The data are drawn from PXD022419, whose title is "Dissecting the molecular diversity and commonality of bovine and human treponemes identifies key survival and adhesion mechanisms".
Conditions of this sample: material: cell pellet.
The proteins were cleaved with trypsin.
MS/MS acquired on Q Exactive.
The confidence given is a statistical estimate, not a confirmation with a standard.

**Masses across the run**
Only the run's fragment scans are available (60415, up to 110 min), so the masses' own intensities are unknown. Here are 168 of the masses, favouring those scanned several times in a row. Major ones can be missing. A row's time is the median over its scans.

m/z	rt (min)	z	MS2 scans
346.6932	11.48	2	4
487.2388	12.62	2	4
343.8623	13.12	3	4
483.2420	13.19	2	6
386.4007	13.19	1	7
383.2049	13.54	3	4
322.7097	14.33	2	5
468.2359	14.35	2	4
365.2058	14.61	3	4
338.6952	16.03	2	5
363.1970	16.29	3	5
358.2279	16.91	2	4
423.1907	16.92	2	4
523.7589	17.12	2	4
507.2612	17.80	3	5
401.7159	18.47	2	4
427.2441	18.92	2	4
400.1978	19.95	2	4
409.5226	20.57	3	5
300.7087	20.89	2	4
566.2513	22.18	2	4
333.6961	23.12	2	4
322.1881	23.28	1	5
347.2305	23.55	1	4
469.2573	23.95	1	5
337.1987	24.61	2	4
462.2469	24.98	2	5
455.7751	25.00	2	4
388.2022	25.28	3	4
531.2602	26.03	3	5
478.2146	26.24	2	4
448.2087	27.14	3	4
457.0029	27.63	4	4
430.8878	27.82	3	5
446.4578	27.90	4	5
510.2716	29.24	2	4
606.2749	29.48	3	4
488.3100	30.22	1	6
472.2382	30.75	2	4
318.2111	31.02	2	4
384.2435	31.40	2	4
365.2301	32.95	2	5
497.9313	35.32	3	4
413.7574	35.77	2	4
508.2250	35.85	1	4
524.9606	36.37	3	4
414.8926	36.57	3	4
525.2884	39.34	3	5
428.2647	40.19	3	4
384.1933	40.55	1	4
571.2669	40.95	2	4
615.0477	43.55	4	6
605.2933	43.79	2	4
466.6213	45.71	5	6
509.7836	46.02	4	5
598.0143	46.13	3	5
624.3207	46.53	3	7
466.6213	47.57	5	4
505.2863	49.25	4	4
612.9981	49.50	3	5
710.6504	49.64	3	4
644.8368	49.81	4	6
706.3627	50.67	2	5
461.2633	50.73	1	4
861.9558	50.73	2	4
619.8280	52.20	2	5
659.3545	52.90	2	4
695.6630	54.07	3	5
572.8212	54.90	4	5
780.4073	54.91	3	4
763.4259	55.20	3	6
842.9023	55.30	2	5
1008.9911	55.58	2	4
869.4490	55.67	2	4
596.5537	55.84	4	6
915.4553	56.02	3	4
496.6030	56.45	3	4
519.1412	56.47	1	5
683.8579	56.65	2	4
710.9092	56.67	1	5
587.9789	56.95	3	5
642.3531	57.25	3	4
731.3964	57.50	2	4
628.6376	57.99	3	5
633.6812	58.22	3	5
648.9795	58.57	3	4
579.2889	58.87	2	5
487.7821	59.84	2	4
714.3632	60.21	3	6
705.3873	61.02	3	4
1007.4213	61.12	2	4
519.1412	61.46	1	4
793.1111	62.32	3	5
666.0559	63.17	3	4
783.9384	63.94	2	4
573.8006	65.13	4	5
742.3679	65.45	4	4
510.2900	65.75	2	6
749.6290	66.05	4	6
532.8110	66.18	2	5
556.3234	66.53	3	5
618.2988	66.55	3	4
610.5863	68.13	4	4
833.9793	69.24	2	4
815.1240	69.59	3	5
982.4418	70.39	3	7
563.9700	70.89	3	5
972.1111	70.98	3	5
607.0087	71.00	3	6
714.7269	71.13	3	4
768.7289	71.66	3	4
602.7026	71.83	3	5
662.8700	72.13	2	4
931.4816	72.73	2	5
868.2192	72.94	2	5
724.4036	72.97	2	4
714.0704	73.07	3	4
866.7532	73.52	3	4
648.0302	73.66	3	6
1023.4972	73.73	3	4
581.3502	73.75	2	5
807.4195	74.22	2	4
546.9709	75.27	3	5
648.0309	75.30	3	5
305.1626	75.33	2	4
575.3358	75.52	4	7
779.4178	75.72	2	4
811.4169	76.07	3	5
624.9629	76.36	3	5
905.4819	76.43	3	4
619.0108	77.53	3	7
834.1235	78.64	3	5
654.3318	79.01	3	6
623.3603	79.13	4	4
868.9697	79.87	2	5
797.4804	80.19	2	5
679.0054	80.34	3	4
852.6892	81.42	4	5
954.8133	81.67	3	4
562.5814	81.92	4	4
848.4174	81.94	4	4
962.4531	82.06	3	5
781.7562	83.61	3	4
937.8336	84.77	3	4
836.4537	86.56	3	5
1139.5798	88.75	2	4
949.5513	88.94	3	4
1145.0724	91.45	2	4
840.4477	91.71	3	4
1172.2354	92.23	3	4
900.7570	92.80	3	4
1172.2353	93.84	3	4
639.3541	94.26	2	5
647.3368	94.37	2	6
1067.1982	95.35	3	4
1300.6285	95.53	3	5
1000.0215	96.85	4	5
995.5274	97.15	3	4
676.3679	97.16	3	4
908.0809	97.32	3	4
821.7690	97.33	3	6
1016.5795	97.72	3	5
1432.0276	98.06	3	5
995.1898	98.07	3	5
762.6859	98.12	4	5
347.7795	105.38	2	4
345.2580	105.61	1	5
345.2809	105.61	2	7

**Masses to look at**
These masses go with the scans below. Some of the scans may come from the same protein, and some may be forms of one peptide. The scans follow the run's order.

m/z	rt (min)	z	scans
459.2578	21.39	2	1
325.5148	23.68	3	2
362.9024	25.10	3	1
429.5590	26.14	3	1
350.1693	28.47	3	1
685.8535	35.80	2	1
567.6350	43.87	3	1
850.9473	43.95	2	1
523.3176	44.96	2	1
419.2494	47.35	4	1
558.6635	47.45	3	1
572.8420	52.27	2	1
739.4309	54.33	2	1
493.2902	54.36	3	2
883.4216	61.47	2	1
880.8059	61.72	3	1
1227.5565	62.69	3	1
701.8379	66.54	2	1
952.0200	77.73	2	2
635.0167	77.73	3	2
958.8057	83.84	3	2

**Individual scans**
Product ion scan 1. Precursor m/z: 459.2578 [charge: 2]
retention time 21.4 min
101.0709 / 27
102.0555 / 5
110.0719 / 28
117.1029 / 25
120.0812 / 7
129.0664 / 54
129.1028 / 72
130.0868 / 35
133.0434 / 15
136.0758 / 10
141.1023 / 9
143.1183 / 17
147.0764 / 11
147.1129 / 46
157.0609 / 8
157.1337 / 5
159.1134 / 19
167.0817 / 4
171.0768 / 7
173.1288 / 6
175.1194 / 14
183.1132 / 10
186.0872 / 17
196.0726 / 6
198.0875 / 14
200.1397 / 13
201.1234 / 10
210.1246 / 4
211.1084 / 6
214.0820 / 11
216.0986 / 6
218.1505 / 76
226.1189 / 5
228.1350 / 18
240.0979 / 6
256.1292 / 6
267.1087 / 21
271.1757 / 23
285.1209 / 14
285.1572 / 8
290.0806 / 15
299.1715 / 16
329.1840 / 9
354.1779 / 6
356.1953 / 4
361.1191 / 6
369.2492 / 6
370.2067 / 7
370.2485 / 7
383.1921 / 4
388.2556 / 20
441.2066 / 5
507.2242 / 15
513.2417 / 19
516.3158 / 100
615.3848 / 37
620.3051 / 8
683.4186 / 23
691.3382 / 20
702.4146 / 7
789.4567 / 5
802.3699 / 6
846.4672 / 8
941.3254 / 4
Peptide call: AGSSVGAGIAK [firm, 99%]
Ion assignments: 516.3158: y6 | 218.1505: y2 | 129.1028: y1-H2O | 129.0664: b2 | 147.1129: y1 | 615.3848: y7 | 130.0868: y1-NH3 | 101.0709: a2 | 388.2556: y4 | 228.1350: internal VGA | 186.0872: internal GAG | 299.1715: internal GAGI | 285.1209: b4-H2O | 198.0875: b3-H2O | 200.1397: y2-H2O | 201.1234: y2-NH3 | 285.1572: internal VGAG | 846.4672: y10 | 370.2485: y4-H2O | 702.4146: y8 | 216.0986: b3 | 789.4567: y9 | 441.2066: b6-H2O

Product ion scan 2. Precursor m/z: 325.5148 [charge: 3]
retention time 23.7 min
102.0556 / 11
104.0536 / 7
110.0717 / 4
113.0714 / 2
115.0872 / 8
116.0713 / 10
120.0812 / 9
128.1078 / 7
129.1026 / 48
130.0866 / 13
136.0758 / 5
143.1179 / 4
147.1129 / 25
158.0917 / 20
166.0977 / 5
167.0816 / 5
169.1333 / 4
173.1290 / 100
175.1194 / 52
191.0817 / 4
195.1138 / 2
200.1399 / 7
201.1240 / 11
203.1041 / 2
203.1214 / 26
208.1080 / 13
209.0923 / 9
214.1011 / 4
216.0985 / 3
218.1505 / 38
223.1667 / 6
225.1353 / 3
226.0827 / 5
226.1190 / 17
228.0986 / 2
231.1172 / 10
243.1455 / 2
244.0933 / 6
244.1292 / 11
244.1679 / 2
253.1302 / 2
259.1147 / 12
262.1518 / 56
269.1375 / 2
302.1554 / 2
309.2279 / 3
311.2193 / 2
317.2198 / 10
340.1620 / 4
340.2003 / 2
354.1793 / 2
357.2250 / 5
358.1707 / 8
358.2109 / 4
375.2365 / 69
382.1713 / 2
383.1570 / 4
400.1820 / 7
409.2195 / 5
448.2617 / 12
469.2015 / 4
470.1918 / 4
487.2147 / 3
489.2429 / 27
Peptide call: DKNELLSR [firm, 99%]
Ion assignments: 375.2365: y3 | 262.1518: y2 | 175.1194: y1 | 158.0917: y1-NH3 | 226.1190: b2-H2O | 244.1292: b2 | 102.0556: imm E | 358.1707: b3 | 357.2250: y3-H2O | 340.1620: b3-H2O | 469.2015: b4-H2O | 358.2109: y3-NH3 | 470.1918: b4-NH3 | 487.2147: b4

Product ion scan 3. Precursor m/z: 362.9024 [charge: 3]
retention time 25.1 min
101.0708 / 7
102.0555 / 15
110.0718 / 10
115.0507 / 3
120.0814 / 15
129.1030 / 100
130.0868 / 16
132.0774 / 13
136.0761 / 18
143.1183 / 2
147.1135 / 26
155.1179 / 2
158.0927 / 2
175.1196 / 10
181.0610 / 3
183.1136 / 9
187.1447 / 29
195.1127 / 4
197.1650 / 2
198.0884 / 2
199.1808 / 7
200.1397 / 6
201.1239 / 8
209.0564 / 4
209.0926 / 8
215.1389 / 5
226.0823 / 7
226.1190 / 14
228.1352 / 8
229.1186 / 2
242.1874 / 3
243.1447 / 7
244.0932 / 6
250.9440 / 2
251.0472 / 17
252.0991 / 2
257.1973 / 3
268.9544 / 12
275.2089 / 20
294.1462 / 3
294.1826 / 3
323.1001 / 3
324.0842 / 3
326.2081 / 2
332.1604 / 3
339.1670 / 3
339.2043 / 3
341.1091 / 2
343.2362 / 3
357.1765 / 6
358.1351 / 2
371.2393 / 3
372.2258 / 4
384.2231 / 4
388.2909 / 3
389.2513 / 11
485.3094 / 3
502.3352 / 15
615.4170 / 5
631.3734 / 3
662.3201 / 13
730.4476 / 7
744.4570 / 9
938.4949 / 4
Peptide call: KTLLENIKK [good, 85%]
Ion assignments: 129.1030: y1-H2O | 147.1135: y1 | 275.2089: y2 | 130.0868: y1-NH3 | 502.3352: y4 | 102.0555: imm E | 744.4570: y6 | 631.3734: y5 | 257.1973: y2-H2O | 343.2362: b3 | 388.2909: y3 | 485.3094: y4-NH3 | 326.2081: b3-NH3

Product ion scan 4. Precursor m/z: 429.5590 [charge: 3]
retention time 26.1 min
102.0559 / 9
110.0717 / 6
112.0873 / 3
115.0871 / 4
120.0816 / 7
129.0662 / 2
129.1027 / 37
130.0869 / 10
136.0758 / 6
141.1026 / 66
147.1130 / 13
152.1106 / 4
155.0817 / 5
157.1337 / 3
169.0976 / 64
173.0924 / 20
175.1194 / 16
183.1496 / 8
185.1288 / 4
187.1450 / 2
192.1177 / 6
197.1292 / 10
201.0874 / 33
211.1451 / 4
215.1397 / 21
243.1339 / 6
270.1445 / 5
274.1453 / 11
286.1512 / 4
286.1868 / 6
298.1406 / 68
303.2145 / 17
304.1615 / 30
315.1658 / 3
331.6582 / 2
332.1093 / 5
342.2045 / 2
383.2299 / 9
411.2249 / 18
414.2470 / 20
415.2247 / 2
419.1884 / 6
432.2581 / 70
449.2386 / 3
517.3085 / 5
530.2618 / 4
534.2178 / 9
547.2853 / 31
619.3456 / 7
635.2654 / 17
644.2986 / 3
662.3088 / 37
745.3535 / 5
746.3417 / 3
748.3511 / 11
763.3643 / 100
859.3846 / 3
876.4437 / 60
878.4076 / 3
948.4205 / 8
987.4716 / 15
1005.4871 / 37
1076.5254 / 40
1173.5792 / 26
Peptide call: IPAEITDDERK [firm, 99%]
Ion assignments: 763.3643: y6 | 432.2581: y3 | 298.1406: internal PAE | 141.1026: internal PA-CO | 169.0976: internal PA | 876.4437: y7 | 1076.5254: y9 | 662.3088: y5 | 129.1027: y1-H2O | 1005.4871: y8 | 201.0874: internal AE | 547.2853: y4 | 1173.5792: y10 | 215.1397: internal IT | 173.0924: internal AE-CO | 414.2470: y3-H2O | 411.2249: b4 | 303.2145: y2 | 987.4716: y8-H2O | 147.1130: y1 | 274.1453: y4²⁺ | 197.1292: internal IT-H2O | 130.0869: y1-NH3 | 102.0559: imm E | 383.2299: a4 | 183.1496: a2 | 286.1868: y2-NH3 | 243.1339: internal EI | 745.3535: y6-H2O | 332.1093: internal TDD | 286.1512: internal ER | 211.1451: b2 | 152.1106: y2²⁺ | 530.2618: y4-NH3 | 644.2986: y5-H2O | 112.0873: imm R-NH3 | 331.6582: y5²⁺ | 187.1450: internal IT-CO

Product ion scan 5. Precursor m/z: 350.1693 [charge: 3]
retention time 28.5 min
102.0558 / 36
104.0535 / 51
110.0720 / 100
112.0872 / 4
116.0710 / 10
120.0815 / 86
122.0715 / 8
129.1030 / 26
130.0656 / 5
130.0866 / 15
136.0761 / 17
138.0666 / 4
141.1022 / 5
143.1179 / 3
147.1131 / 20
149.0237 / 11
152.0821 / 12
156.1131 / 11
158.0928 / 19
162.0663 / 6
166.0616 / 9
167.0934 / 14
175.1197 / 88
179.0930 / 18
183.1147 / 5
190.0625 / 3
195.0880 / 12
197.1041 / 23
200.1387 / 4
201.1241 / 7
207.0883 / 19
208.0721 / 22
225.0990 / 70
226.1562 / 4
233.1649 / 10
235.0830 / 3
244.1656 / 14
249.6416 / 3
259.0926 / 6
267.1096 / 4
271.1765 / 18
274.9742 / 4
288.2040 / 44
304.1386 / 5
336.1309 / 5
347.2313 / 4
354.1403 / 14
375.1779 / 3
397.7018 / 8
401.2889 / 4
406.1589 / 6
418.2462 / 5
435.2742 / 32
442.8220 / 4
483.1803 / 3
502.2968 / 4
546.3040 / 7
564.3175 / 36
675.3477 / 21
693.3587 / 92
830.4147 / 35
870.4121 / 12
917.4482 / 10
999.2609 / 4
Peptide call: MSHEEFLR [firm, 99%]
Ion assignments: 110.0720: imm H | 693.3587: y5 | 175.1197: y1 | 120.0815: imm F | 225.0990: internal SH | 104.0535: imm M | 288.2040: y2 | 102.0558: imm E | 564.3175: y4 | 830.4147: y6 | 435.2742: y3 | 197.1041: internal SH-CO | 675.3477: y5-H2O | 207.0883: internal SH-H2O | 158.0928: y1-NH3 | 271.1765: y2-NH3 | 354.1403: internal SHE | 917.4482: y7 | 546.3040: y4-H2O | 259.0926: internal EE | 406.1589: internal EEF | 418.2462: y3-NH3 | 336.1309: internal SHE-H2O | 267.1096: internal HE | 112.0872: imm R-NH3

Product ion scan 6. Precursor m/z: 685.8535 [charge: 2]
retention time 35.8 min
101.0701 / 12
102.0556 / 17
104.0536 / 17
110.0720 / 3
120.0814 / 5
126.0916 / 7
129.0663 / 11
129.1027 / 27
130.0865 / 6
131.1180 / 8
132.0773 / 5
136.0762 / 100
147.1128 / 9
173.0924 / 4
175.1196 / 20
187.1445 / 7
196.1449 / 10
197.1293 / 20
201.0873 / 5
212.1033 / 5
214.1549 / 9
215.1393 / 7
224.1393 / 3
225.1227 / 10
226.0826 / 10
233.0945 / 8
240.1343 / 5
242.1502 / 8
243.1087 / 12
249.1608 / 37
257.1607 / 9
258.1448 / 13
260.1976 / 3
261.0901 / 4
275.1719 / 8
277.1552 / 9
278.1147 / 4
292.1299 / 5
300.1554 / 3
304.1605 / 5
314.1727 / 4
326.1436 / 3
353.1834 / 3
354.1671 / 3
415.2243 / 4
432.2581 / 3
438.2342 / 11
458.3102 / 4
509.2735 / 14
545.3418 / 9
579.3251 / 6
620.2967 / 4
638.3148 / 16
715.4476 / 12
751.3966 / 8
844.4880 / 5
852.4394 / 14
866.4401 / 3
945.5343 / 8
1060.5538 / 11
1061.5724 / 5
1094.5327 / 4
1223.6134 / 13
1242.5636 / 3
Peptide call: IYNQTIEAYQK [firm, 99%]
Ion assignments: 136.0762: imm Y | 249.1608: a2 | 129.1027: y1-H2O | 102.0556: imm E | 638.3148: y5 | 509.2735: y4 | 852.4394: y7 | 258.1448: y2-NH3 | 101.0701: imm Q | 438.2342: y3 | 147.1128: y1 | 277.1552: b2 | 257.1607: y2-H2O | 275.1719: y2 | 751.3966: y6 | 130.0865: y1-NH3 | 620.2967: b5 | 1094.5327: y9 | 314.1727: internal IEA

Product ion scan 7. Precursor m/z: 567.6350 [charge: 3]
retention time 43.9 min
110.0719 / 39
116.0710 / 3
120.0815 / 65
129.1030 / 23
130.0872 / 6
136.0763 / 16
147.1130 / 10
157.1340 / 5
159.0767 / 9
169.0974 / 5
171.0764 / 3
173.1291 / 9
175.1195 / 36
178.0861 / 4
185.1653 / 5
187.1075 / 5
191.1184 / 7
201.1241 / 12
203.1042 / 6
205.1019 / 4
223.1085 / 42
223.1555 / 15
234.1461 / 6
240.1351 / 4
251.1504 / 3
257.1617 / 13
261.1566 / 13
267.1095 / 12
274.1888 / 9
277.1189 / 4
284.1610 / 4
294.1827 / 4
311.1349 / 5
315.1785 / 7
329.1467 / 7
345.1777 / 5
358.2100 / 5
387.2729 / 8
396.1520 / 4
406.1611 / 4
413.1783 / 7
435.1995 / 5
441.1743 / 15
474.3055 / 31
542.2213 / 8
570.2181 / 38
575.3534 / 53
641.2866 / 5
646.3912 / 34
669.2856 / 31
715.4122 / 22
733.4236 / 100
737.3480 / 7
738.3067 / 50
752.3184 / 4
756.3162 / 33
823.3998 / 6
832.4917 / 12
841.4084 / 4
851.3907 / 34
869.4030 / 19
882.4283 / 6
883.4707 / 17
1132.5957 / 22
Peptide call: SSEHEVSLVSATSIVR [firm, 99%]
Ion assignments: 733.4236: y7 | 575.3534: y5 | 738.3067: b7-H2O | 110.0719: imm H | 570.2181: b5 | 175.1195: y1 | 851.3907: b8-H2O | 646.3912: y6 | 756.3162: b7 | 474.3055: y4 | 669.2856: b6 | 715.4122: y7-H2O | 869.4030: b8 | 441.1743: b4 | 257.1617: y2-NH3 | 267.1095: internal EH | 201.1241: internal SL | 832.4917: y8 | 173.1291: internal SL-CO | 159.0767: internal SA | 274.1888: y2 | 387.2729: y3 | 542.2213: a5 | 413.1783: a4 | 641.2866: a6 | 187.1075: internal VS | 169.0974: internal VS-H2O | 358.2100: y7-H2O²⁺ | 396.1520: internal EHE | 841.4084: a8

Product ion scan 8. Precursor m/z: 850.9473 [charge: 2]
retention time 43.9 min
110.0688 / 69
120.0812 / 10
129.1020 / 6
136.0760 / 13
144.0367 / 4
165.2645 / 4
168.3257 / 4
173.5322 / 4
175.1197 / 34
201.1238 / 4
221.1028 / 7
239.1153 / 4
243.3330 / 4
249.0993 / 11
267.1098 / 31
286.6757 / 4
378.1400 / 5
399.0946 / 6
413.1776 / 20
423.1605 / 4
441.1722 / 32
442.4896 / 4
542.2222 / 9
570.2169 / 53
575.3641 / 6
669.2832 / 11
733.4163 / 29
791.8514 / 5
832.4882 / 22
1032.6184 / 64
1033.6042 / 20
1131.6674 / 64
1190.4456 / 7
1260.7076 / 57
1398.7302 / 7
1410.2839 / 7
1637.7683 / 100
The same neutral mass as scan 7, at another charge and at about the same time. The peaks in common include that scan's b4, b5, b6, y1, y7 and y8.
Peptide call: SSEHEVSLVSATSIVR [good, 90%]
Ion assignments: 110.0688: imm H | 1131.6674: y11 | 1032.6184: y10 | 1260.7076: y12 | 570.2169: b5 | 175.1197: y1 | 441.1722: b4 | 267.1098: internal EH | 733.4163: y7 | 832.4882: y8 | 413.1776: a4 | 669.2832: b6 | 249.0993: internal EH-H2O | 542.2222: a5 | 201.1238: internal SL | 239.1153: internal EH-CO | 423.1605: b4-H2O

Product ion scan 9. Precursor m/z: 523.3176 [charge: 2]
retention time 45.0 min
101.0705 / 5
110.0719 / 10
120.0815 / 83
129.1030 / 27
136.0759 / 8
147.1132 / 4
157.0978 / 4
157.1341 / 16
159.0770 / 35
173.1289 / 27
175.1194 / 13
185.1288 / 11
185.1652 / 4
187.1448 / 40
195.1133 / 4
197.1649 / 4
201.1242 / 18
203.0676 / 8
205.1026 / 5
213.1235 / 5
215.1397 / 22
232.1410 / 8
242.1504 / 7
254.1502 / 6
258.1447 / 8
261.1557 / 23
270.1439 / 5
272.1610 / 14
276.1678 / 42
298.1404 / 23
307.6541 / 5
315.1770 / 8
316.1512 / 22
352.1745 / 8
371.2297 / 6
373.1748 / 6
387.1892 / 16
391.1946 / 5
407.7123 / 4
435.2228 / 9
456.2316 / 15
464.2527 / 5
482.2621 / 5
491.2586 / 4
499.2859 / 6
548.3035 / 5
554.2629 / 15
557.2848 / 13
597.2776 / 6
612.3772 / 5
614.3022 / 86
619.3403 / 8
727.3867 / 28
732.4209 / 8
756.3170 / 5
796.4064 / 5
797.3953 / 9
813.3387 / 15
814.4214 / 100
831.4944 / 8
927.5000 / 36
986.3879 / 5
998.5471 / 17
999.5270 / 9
Peptide call: TLVLAIGGSSK [good, 90%]
Ion assignments: 187.1448: a2 | 129.1030: y1-H2O | 215.1397: b2 | 435.2228: y5 | 619.3403: y7 | 732.4209: y8 | 831.4944: y9 | 548.3035: y6 | 147.1132: y1
Looks chimeric with: TGVDSLAISIGTSHGR [z=3] - 159.0770: b2 | 175.1194: y1 | 232.1410: y2 | 258.1447: b3 | 373.1748: b4 | 456.2316: y4 | 614.3022: y6 | 727.3867: y7 | 814.4214: y8 | 927.5000: y9

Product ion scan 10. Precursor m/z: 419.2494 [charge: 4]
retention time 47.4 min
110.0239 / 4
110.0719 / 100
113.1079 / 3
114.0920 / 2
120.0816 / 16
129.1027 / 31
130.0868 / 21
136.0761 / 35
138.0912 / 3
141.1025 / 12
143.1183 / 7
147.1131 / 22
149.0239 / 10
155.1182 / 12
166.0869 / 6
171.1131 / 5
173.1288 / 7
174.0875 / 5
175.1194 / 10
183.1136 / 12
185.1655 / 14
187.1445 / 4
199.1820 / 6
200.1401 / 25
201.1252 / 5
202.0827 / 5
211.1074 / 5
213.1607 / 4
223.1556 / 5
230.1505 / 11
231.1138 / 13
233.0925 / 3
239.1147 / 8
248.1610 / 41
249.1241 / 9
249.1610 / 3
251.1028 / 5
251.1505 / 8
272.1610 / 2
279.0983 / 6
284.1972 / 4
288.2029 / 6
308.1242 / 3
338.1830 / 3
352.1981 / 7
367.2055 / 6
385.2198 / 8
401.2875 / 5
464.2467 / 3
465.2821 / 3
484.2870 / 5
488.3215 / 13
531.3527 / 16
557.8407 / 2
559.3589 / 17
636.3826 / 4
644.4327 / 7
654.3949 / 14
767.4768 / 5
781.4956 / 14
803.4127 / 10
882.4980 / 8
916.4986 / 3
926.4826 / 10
Peptide call: NINSLHTIHLIGITK [good, 90%]
Ion assignments: 110.0719: imm H | 248.1610: y2 | 129.1027: y1-H2O | 200.1401: a2 | 147.1131: y1 | 130.0868: y1-NH3 | 531.3527: y5 | 781.4956: y7 | 230.1505: y2-H2O | 644.4327: y6 | 352.1981: internal LHT | 211.1074: b2-NH3 | 201.1252: y4-NH3²⁺ | 284.1972: internal LIG | 338.1830: internal SLH | 465.2821: internal LHTI | 557.8407: y10-H2O²⁺ | 272.1610: internal GIT
Looks chimeric with: VLYDLGLVHTK [z=3] - 213.1607: b2 | 385.2198: y3 | 484.2870: y4 | 654.3949: y6 | 767.4768: y7

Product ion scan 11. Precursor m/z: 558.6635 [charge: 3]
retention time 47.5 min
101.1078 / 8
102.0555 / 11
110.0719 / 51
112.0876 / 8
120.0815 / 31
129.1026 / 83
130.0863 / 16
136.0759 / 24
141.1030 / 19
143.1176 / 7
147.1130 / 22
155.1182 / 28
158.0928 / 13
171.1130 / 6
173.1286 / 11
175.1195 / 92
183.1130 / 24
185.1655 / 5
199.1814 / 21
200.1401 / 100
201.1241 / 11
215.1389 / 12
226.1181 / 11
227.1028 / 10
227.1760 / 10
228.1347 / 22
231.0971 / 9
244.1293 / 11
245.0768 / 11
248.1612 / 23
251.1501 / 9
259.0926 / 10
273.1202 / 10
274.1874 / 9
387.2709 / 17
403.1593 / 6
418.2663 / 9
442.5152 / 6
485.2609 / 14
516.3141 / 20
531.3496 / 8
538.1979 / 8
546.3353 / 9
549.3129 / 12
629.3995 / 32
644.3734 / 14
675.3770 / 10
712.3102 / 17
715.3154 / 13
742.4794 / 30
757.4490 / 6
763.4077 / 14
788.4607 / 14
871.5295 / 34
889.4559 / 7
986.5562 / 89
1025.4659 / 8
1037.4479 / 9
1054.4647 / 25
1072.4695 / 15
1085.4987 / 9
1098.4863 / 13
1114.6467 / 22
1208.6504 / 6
Same neutral mass as scan 10, in a different charge state and at about the same time. Recurring here: scan 10's y1, y2 and y5.
Peptide call: NINSLHTIHLIGITK [good, 90%]
Ion assignments: 200.1401: a2 | 129.1026: y1-H2O | 110.0719: imm H | 248.1612: y2 | 147.1130: y1 | 228.1347: b2 | 130.0863: y1-NH3 | 201.1241: y4-NH3²⁺ | 418.2663: y4 | 531.3496: y5 | 101.1078: imm K
Looks chimeric with: KDELLELVR [z=2] - 175.1195: y1 | 244.1293: b2 | 274.1874: y2 | 387.2709: y3 | 516.3141: y4 | 629.3995: y5 | 742.4794: y6 | 871.5295: y7 | 986.5562: y8

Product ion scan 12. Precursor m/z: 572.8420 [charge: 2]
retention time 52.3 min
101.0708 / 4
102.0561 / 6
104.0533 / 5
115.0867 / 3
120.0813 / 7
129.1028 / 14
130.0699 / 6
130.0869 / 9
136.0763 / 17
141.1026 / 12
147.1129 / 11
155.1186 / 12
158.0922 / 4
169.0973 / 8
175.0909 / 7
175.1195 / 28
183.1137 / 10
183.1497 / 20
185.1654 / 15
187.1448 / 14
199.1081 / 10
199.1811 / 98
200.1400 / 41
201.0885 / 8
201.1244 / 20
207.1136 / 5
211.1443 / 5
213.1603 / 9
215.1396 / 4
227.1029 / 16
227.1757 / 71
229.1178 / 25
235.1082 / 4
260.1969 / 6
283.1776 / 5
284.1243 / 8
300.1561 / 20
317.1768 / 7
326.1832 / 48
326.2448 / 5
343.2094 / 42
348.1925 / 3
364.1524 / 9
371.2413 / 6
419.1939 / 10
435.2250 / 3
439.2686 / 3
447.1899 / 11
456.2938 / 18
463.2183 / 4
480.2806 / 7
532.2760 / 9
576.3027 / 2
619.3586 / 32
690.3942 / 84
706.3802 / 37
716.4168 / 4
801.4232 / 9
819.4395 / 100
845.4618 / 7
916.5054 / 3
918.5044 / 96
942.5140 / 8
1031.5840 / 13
Peptide call: ILVEAYIPAR [firm, 99%]
Ion assignments: 819.4395: y7 | 199.1811: a2 | 918.5044: y8 | 690.3942: y6 | 227.1757: b2 | 326.1832: y3-NH3 | 343.2094: y3 | 619.3586: y5 | 175.1195: y1 | 229.1178: internal VE | 183.1497: internal IP-CO | 300.1561: internal VEA | 201.1244: internal VE-CO | 456.2938: y4 | 136.0763: imm Y | 185.1654: internal LV-CO | 1031.5840: y9 | 141.1026: internal PA-CO | 364.1524: internal EAY | 213.1603: internal LV | 801.4232: y7-H2O | 201.0885: internal EA | 169.0973: internal PA | 102.0561: imm E | 207.1136: internal AY-CO | 211.1443: internal IP | 326.2448: b3 | 235.1082: internal AY | 463.2183: internal VEAY | 158.0922: y1-NH3 | 348.1925: internal AYI | 439.2686: y4-NH3

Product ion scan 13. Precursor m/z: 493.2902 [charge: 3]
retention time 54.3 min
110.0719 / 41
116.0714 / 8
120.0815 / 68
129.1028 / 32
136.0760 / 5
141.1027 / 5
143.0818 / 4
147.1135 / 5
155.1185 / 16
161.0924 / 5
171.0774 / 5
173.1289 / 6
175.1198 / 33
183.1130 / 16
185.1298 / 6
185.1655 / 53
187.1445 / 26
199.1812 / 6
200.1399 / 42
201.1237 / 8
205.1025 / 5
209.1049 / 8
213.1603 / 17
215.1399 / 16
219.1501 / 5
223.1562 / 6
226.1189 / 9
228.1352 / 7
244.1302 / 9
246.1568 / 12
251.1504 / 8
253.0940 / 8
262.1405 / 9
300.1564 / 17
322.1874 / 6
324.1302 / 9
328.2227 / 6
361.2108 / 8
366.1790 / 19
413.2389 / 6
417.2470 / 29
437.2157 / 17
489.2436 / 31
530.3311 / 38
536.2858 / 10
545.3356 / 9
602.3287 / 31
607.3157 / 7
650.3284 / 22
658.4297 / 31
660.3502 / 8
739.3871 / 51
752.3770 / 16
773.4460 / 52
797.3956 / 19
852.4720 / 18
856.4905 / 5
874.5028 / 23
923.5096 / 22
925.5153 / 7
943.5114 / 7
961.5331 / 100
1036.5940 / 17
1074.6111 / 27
Peptide call: NLTIIALHIGGEAR [firm, 99%]
Ion assignments: 739.3871: y7 | 200.1399: a2 | 110.0719: imm H | 175.1198: y1 | 602.3287: y6 | 489.2436: y5 | 923.5096: y9 | 852.4720: y8 | 1036.5940: y10 | 246.1568: y2 | 228.1352: b2 | 328.2227: internal LTI | 322.1874: internal ALH
Looks chimeric with: IDHAVNFVISTDKILER [z=4] - 366.1790: b3 | 417.2470: y3 | 437.2157: b4 | 530.3311: y4 | 536.2858: b5 | 650.3284: b6 | 658.4297: y5 | 797.3956: b7 | 874.5028: y7 | 961.5331: y8

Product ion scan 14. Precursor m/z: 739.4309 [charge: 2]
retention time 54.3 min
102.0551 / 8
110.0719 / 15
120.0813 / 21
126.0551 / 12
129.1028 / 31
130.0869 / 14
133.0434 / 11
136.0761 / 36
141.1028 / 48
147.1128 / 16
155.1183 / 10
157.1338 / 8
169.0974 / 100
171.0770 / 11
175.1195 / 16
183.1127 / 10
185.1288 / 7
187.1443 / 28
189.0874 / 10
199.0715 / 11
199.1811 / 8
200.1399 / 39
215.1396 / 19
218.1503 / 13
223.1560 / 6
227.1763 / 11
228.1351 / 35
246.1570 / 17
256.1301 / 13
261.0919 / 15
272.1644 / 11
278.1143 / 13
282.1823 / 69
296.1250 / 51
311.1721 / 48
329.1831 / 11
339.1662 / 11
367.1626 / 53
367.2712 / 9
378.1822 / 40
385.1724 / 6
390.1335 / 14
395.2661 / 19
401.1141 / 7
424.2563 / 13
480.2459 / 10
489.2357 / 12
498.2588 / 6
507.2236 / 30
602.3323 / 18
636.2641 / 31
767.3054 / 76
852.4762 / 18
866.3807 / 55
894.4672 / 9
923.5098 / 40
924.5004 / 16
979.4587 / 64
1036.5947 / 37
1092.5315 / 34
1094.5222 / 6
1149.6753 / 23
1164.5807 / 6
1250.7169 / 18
Same neutral mass as scan 13, in a different charge state and at about the same time. Recurring here: scan 13's b2, y1, y2, y6, y8, y9 and y10.
Peptide call: NLTIIALHIGGEAR [firm, 99%]
Ion assignments: 311.1721: b3-H2O | 923.5098: y9 | 200.1399: a2 | 1036.5947: y10 | 228.1351: b2 | 1149.6753: y11 | 602.3323: y6 | 852.4762: y8 | 1250.7169: y12 | 246.1570: y2 | 175.1195: y1 | 110.0719: imm H | 424.2563: b4-H2O | 329.1831: b3 | 102.0551: imm E
Looks chimeric with: ESPALLVMEEC(cam)AK [z=2] - 147.1128: y1 | 218.1503: y2 | 378.1822: y3 | 385.1724: b4 | 498.2588: b5 | 507.2236: y4 | 636.2641: y5 | 767.3054: y6 | 866.3807: y7 | 979.4587: y8

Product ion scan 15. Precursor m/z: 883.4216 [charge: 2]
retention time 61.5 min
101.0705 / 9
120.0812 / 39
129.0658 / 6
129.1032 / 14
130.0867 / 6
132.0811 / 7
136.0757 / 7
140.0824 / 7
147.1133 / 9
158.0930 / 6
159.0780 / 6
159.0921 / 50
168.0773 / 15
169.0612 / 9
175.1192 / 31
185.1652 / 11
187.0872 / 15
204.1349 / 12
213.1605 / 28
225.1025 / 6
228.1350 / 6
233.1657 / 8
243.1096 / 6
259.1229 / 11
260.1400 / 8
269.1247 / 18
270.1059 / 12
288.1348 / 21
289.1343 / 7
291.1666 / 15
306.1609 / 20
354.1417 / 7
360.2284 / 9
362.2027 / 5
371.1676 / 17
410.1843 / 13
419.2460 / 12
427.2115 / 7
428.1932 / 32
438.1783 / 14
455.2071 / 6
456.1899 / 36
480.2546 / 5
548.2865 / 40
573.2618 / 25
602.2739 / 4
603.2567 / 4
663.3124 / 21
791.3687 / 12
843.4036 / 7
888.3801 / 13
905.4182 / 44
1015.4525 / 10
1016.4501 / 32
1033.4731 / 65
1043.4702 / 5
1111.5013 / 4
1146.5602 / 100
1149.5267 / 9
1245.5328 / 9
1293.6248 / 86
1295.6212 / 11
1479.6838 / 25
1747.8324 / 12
Peptide call: QGTWFLQNQDELMR [firm, 99%]
Ion assignments: 1146.5602: y9 | 1293.6248: y10 | 1033.4731: y8 | 159.0921: imm W | 905.4182: y7 | 548.2865: y4 | 120.0812: imm F | 456.1899: b4-NH3 | 1016.4501: y8-NH3 | 175.1192: y1 | 663.3124: y5 | 288.1348: internal TW | 306.1609: y2 | 269.1247: b3-H2O | 371.1676: internal QNQ | 168.0773: b2-H2O | 888.3801: y7-NH3 | 791.3687: y6 | 419.2460: y3 | 270.1059: b3-NH3 | 1015.4525: y8-H2O | 101.0705: a1 | 169.0612: b2-NH3 | 260.1400: internal TW-CO | 289.1343: y2-NH3 | 159.0780: internal GT | 158.0930: a2 | 243.1096: internal QN | 455.2071: b4-H2O | 603.2567: b5-NH3 | 602.2739: b5-H2O
Looks chimeric with: AGVFFSDAEYAEAYAR [z=2] - 129.0658: b2 | 228.1350: b3 | 480.2546: y4 | 843.4036: y7 | 1245.5328: y11

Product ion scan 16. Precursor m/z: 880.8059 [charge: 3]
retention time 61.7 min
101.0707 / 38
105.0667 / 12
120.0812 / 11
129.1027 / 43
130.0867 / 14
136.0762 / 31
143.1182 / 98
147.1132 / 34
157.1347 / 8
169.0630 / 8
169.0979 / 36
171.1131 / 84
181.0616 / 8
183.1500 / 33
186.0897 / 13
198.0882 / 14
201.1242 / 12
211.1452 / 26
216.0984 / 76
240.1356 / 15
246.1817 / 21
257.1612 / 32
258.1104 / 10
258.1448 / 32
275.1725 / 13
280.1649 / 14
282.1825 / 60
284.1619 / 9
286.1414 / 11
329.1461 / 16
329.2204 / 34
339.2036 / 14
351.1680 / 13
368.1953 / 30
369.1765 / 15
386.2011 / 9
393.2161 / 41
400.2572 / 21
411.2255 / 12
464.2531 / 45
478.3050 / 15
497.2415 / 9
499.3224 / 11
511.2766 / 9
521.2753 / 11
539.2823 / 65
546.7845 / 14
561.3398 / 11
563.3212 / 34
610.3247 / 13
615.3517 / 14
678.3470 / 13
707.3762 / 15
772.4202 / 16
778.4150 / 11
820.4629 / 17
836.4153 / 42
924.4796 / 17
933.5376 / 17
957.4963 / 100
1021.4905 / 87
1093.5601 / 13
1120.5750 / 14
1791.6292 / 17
Peptide call: GLSQPIAEQPALLTTVGQSADVAM(ox)VK [firm, 99%]
Ion assignments: 957.4963: y10-CH4SO | 143.1182: a2 | 1021.4905: y10 | 171.1131: b2 | 539.2823: internal PIAEQ | 282.1825: internal PIA | 464.2531: y4 | 129.1027: y1-H2O | 836.4153: y8 | 393.2161: y3 | 101.0707: imm Q | 563.3212: y5 | 329.2204: y3-CH4SO | 147.1132: y1 | 258.1448: b3 | 368.1953: b4-H2O | 246.1817: y2 | 400.2572: y4-CH4SO | 924.4796: b9 | 329.1461: internal AEQ | 772.4202: y8-CH4SO | 369.1765: b4-NH3 | 240.1356: b3-H2O | 1120.5750: y11 | 130.0867: y1-NH3 | 339.2036: internal QPI | 678.3470: y6 | 411.2255: internal PIAE | 499.3224: y5-CH4SO | 778.4150: b8-H2O | 286.1414: internal ADV | 386.2011: b4

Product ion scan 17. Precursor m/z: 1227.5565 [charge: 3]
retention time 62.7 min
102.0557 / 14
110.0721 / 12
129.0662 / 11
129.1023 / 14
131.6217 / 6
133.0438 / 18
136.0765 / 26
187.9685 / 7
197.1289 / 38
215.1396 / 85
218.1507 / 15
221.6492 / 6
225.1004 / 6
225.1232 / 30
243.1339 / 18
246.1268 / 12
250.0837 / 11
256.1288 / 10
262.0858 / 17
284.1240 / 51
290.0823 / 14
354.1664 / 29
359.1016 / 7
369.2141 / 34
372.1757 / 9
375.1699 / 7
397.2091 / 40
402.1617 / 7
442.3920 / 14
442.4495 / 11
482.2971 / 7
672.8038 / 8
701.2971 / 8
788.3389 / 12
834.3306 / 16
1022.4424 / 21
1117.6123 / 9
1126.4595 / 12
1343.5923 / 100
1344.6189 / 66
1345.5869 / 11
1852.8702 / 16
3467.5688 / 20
Peptide call: EIEC(cam)SVTGNETC(cam)IAYTPGEIIPSHSFYDYEAK [tentative, 60%]
Ion assignments: 1343.5923: y11 | 215.1396: a2 | 284.1240: internal PGE | 397.2091: internal PGEI | 225.1232: b2-H2O | 354.1664: b3-H2O | 136.0765: imm Y | 1022.4424: y8 | 133.0438: imm C(cam) | 243.1339: b2 | 262.0858: internal TC(cam) | 1852.8702: y16 | 218.1507: y2 | 129.1023: y1-H2O | 102.0557: a1 | 290.0823: internal EC(cam) | 110.0721: imm H | 788.3389: y6 | 256.1288: internal TPG | 372.1757: b3 | 402.1617: internal TGNE | 375.1699: internal TC(cam)I

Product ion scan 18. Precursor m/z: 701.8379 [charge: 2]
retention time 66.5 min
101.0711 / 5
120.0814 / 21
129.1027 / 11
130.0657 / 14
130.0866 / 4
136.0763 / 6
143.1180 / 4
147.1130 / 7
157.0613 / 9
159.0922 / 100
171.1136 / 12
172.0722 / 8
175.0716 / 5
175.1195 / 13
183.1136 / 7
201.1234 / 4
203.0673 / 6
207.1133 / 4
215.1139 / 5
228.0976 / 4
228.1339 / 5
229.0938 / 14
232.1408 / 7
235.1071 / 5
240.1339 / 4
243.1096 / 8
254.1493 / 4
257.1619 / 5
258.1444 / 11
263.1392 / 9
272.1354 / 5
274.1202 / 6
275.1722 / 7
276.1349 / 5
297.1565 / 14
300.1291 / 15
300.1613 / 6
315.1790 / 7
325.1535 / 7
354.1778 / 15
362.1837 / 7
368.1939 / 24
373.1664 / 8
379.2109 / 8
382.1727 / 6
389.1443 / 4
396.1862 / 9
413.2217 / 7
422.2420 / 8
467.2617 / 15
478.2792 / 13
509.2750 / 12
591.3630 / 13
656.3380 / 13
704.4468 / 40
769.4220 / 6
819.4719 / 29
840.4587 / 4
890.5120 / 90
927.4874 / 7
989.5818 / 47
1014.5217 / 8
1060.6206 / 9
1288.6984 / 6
Peptide call: SDWSSAIFSFQK [firm, 99%]
Ion assignments: 159.0922: imm W | 120.0814: imm F | 656.3380: y5 | 509.2750: y4 | 258.1444: y2-NH3 | 129.1027: y1-H2O | 1014.5217: y9 | 422.2420: y3 | 927.4874: y8 | 147.1130: y1 | 275.1722: y2 | 382.1727: internal FSF | 769.4220: y6 | 203.0673: b2 | 257.1619: y2-H2O | 175.0716: a2 | 101.0711: imm Q | 130.0866: y1-NH3 | 840.4587: y7 | 389.1443: b3
Looks chimeric with: LGGNAVADIIVFGR [z=2] - 171.1136: b2 | 175.1195: y1 | 228.1339: b3 | 232.1408: y2 | 379.2109: y3 | 478.2792: y4 | 591.3630: y5 | 704.4468: y6 | 819.4719: y7 | 890.5120: y8 | 1288.6984: y13

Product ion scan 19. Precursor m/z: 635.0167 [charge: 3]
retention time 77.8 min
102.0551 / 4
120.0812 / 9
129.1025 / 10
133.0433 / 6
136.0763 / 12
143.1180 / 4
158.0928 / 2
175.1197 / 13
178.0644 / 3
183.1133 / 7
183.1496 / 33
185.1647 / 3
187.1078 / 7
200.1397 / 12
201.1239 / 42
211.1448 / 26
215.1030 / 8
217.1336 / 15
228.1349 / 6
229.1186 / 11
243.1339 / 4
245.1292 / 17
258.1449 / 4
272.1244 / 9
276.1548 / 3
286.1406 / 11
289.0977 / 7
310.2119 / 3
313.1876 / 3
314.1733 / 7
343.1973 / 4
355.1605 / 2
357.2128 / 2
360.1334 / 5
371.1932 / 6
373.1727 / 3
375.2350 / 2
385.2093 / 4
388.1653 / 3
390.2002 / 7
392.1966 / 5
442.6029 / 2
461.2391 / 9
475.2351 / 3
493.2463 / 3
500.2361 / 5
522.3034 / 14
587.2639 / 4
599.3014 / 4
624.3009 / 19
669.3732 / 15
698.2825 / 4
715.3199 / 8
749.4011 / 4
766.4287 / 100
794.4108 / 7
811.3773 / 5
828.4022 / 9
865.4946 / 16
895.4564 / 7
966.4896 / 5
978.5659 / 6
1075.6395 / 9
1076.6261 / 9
Peptide call: NLC(cam)QAAGLPIVPFFTVR [firm, 99%]
Ion assignments: 766.4287: y6 | 865.4946: y7 | 669.3732: y5 | 522.3034: y4 | 175.1197: y1 | 200.1397: a2 | 828.4022: b8 | 1075.6395: y9 | 120.0812: imm F | 715.3199: b7 | 133.0433: imm C(cam) | 228.1349: b2 | 811.3773: b8-NH3 | 360.1334: internal C(cam)QA | 392.1966: internal PFF | 587.2639: b5 | 749.4011: y6-NH3 | 310.2119: internal PIV | 313.1876: internal AAGL | 493.2463: internal PFFT | 388.1653: b3 | 375.2350: y3 | 158.0928: y1-NH3
Looks chimeric with: DLGVDVVIEATGIYANEK [z=3] - 229.1186: b2 | 276.1548: y2 | 286.1406: b3 | 385.2093: b4 | 390.2002: y3 | 461.2391: y4 | 500.2361: b5 | 599.3014: b6 | 624.3009: y5 | 794.4108: y7 | 895.4564: y8 | 966.4896: y9

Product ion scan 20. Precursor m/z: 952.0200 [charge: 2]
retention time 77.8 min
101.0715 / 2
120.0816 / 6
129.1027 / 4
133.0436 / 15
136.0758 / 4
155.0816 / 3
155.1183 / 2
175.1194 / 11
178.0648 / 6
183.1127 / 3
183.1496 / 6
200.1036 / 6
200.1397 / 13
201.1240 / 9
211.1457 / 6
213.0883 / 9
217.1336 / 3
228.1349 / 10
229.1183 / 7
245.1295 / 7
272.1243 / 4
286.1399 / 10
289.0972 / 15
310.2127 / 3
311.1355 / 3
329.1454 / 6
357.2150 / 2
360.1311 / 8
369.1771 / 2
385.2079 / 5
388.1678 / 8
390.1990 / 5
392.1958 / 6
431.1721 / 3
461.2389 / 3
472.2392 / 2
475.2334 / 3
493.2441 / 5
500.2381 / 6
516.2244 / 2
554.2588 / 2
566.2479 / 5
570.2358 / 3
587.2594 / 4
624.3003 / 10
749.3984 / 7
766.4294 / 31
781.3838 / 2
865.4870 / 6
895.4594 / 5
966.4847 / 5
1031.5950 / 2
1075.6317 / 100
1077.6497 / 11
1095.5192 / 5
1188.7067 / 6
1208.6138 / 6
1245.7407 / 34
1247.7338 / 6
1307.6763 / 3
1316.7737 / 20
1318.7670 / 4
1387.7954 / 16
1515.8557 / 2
Same neutral mass as scan 19, in a different charge state and at about the same time. Shared peaks include that scan's b2, b3, b5, y1, y6, y7 and y9.
Peptide call: NLC(cam)QAAGLPIVPFFTVR [firm, 99%]
Ion assignments: 1075.6317: y9 | 1245.7407: y11 | 766.4294: y6 | 1316.7737: y12 | 1387.7954: y13 | 133.0436: imm C(cam) | 289.0972: internal C(cam)Q | 200.1397: a2 | 175.1194: y1 | 228.1349: b2 | 201.1240: internal TV | 360.1311: internal C(cam)QA | 388.1678: b3 | 749.3984: y6-NH3 | 245.1295: internal PF | 865.4870: y7 | 200.1036: internal QA | 120.0816: imm F | 1188.7067: y10 | 211.1457: internal LP | 183.1496: internal LP-CO | 392.1958: internal PFF | 493.2441: internal PFFT | 587.2594: b5 | 217.1336: internal PF-CO | 310.2127: internal PIV | 183.1127: internal TV-H2O | 431.1721: internal C(cam)QAA | 570.2358: b5-NH3 | 516.2244: b4 | 101.0715: imm Q | 1515.8557: y14

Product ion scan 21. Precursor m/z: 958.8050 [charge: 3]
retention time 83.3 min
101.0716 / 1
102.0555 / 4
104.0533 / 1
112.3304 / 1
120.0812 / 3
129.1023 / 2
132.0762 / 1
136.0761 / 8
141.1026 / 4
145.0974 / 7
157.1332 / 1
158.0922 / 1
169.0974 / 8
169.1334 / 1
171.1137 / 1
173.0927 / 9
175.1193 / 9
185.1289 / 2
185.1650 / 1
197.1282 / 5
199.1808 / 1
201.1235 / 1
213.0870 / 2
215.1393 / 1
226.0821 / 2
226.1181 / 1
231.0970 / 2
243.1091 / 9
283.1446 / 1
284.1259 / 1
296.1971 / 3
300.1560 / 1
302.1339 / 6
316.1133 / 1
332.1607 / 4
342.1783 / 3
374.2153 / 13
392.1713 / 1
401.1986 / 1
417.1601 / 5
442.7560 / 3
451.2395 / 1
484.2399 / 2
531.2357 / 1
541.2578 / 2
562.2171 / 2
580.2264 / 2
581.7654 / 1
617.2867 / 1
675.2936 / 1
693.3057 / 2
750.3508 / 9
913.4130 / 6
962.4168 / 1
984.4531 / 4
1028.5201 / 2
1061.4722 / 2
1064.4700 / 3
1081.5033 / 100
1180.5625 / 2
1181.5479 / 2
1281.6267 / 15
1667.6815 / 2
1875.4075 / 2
Peptide call: no peptide assigned
A peptide near this m/z would explain some peaks: TAEDYLGETVTEAVITVPAYFNDAQR [z=3] - 173.0927: b2 | 175.1193: y1 | 302.1339: b3 | 374.2153: y3 | 417.1601: b4 | 580.2264: b5 | 693.3057: b6 | 750.3508: y6 | 913.4130: y7 | 984.4531: y8 | 1081.5033: y9 | 1281.6267: y11

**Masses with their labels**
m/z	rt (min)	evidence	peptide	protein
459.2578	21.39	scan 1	AGSSVGAGIAK	ddl
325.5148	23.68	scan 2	DKNELLSR	ddl
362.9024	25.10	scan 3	KTLLENIKK	-
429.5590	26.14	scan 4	IPAEITDDERK	ddl
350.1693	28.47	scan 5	MSHEEFLR	bamD
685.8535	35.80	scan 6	IYNQTIEAYQK	bamD
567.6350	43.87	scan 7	SSEHEVSLVSATSIVR	ddl
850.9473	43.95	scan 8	SSEHEVSLVSATSIVR	ddl
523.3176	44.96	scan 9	TLVLAIGGSSK	DUF6305 domain-containing protein (A0A0B7GP74)
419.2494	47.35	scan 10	NINSLHTIHLIGITK	ddl
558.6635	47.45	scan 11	NINSLHTIHLIGITK	ddl
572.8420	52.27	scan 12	ILVEAYIPAR	ddl
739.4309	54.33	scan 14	NLTIIALHIGGEAR	DUF6305 domain-containing protein (A0A0B7GP74)
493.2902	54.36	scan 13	NLTIIALHIGGEAR	DUF6305 domain-containing protein (A0A0B7GP74)
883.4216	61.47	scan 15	QGTWFLQNQDELMR	ddl
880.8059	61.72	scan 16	GLSQPIAEQPALLTTVGQSADVAM(ox)VK	DUF6305 domain-containing protein (A0A0B7GP74)
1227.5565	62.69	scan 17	EIEC(cam)SVTGNETC(cam)IAYTPGEIIPSHSFYDYEAK (uncertain)	ddl, if the peptide is right
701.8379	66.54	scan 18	SDWSSAIFSFQK	bamD
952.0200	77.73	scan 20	NLC(cam)QAAGLPIVPFFTVR	ddl
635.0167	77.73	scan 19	NLC(cam)QAAGLPIVPFFTVR	ddl
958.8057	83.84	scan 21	no label	-

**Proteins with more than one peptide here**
- Scans 1, 2, 4, 7, 8, 10, 11, 12, 15, 19 and 20: 8 peptides of D-alanine--D-alanine ligase (ddl, A0A0B7GXS3, Treponema phagedenis). These scans cover residues 11-55, 142-158, 190-208, 219-228 and 271-281 of its 368 residues. Scan 17 may belong here too.
- Scans 5, 6 and 18: 3 peptides of Outer membrane protein assembly factor BamD (bamD, A0A0B7GQF7, Treponema phagedenis). These scans cover residues 34-45, 190-197 and 208-218 of its 318 residues.
- Scans 9, 13, 14 and 16: 3 peptides of DUF6305 domain-containing protein (FUT82_07265, A0A0B7GP74, Treponema phagedenis). These scans cover residues 45-70, 96-106 and 133-146 of its 206 residues.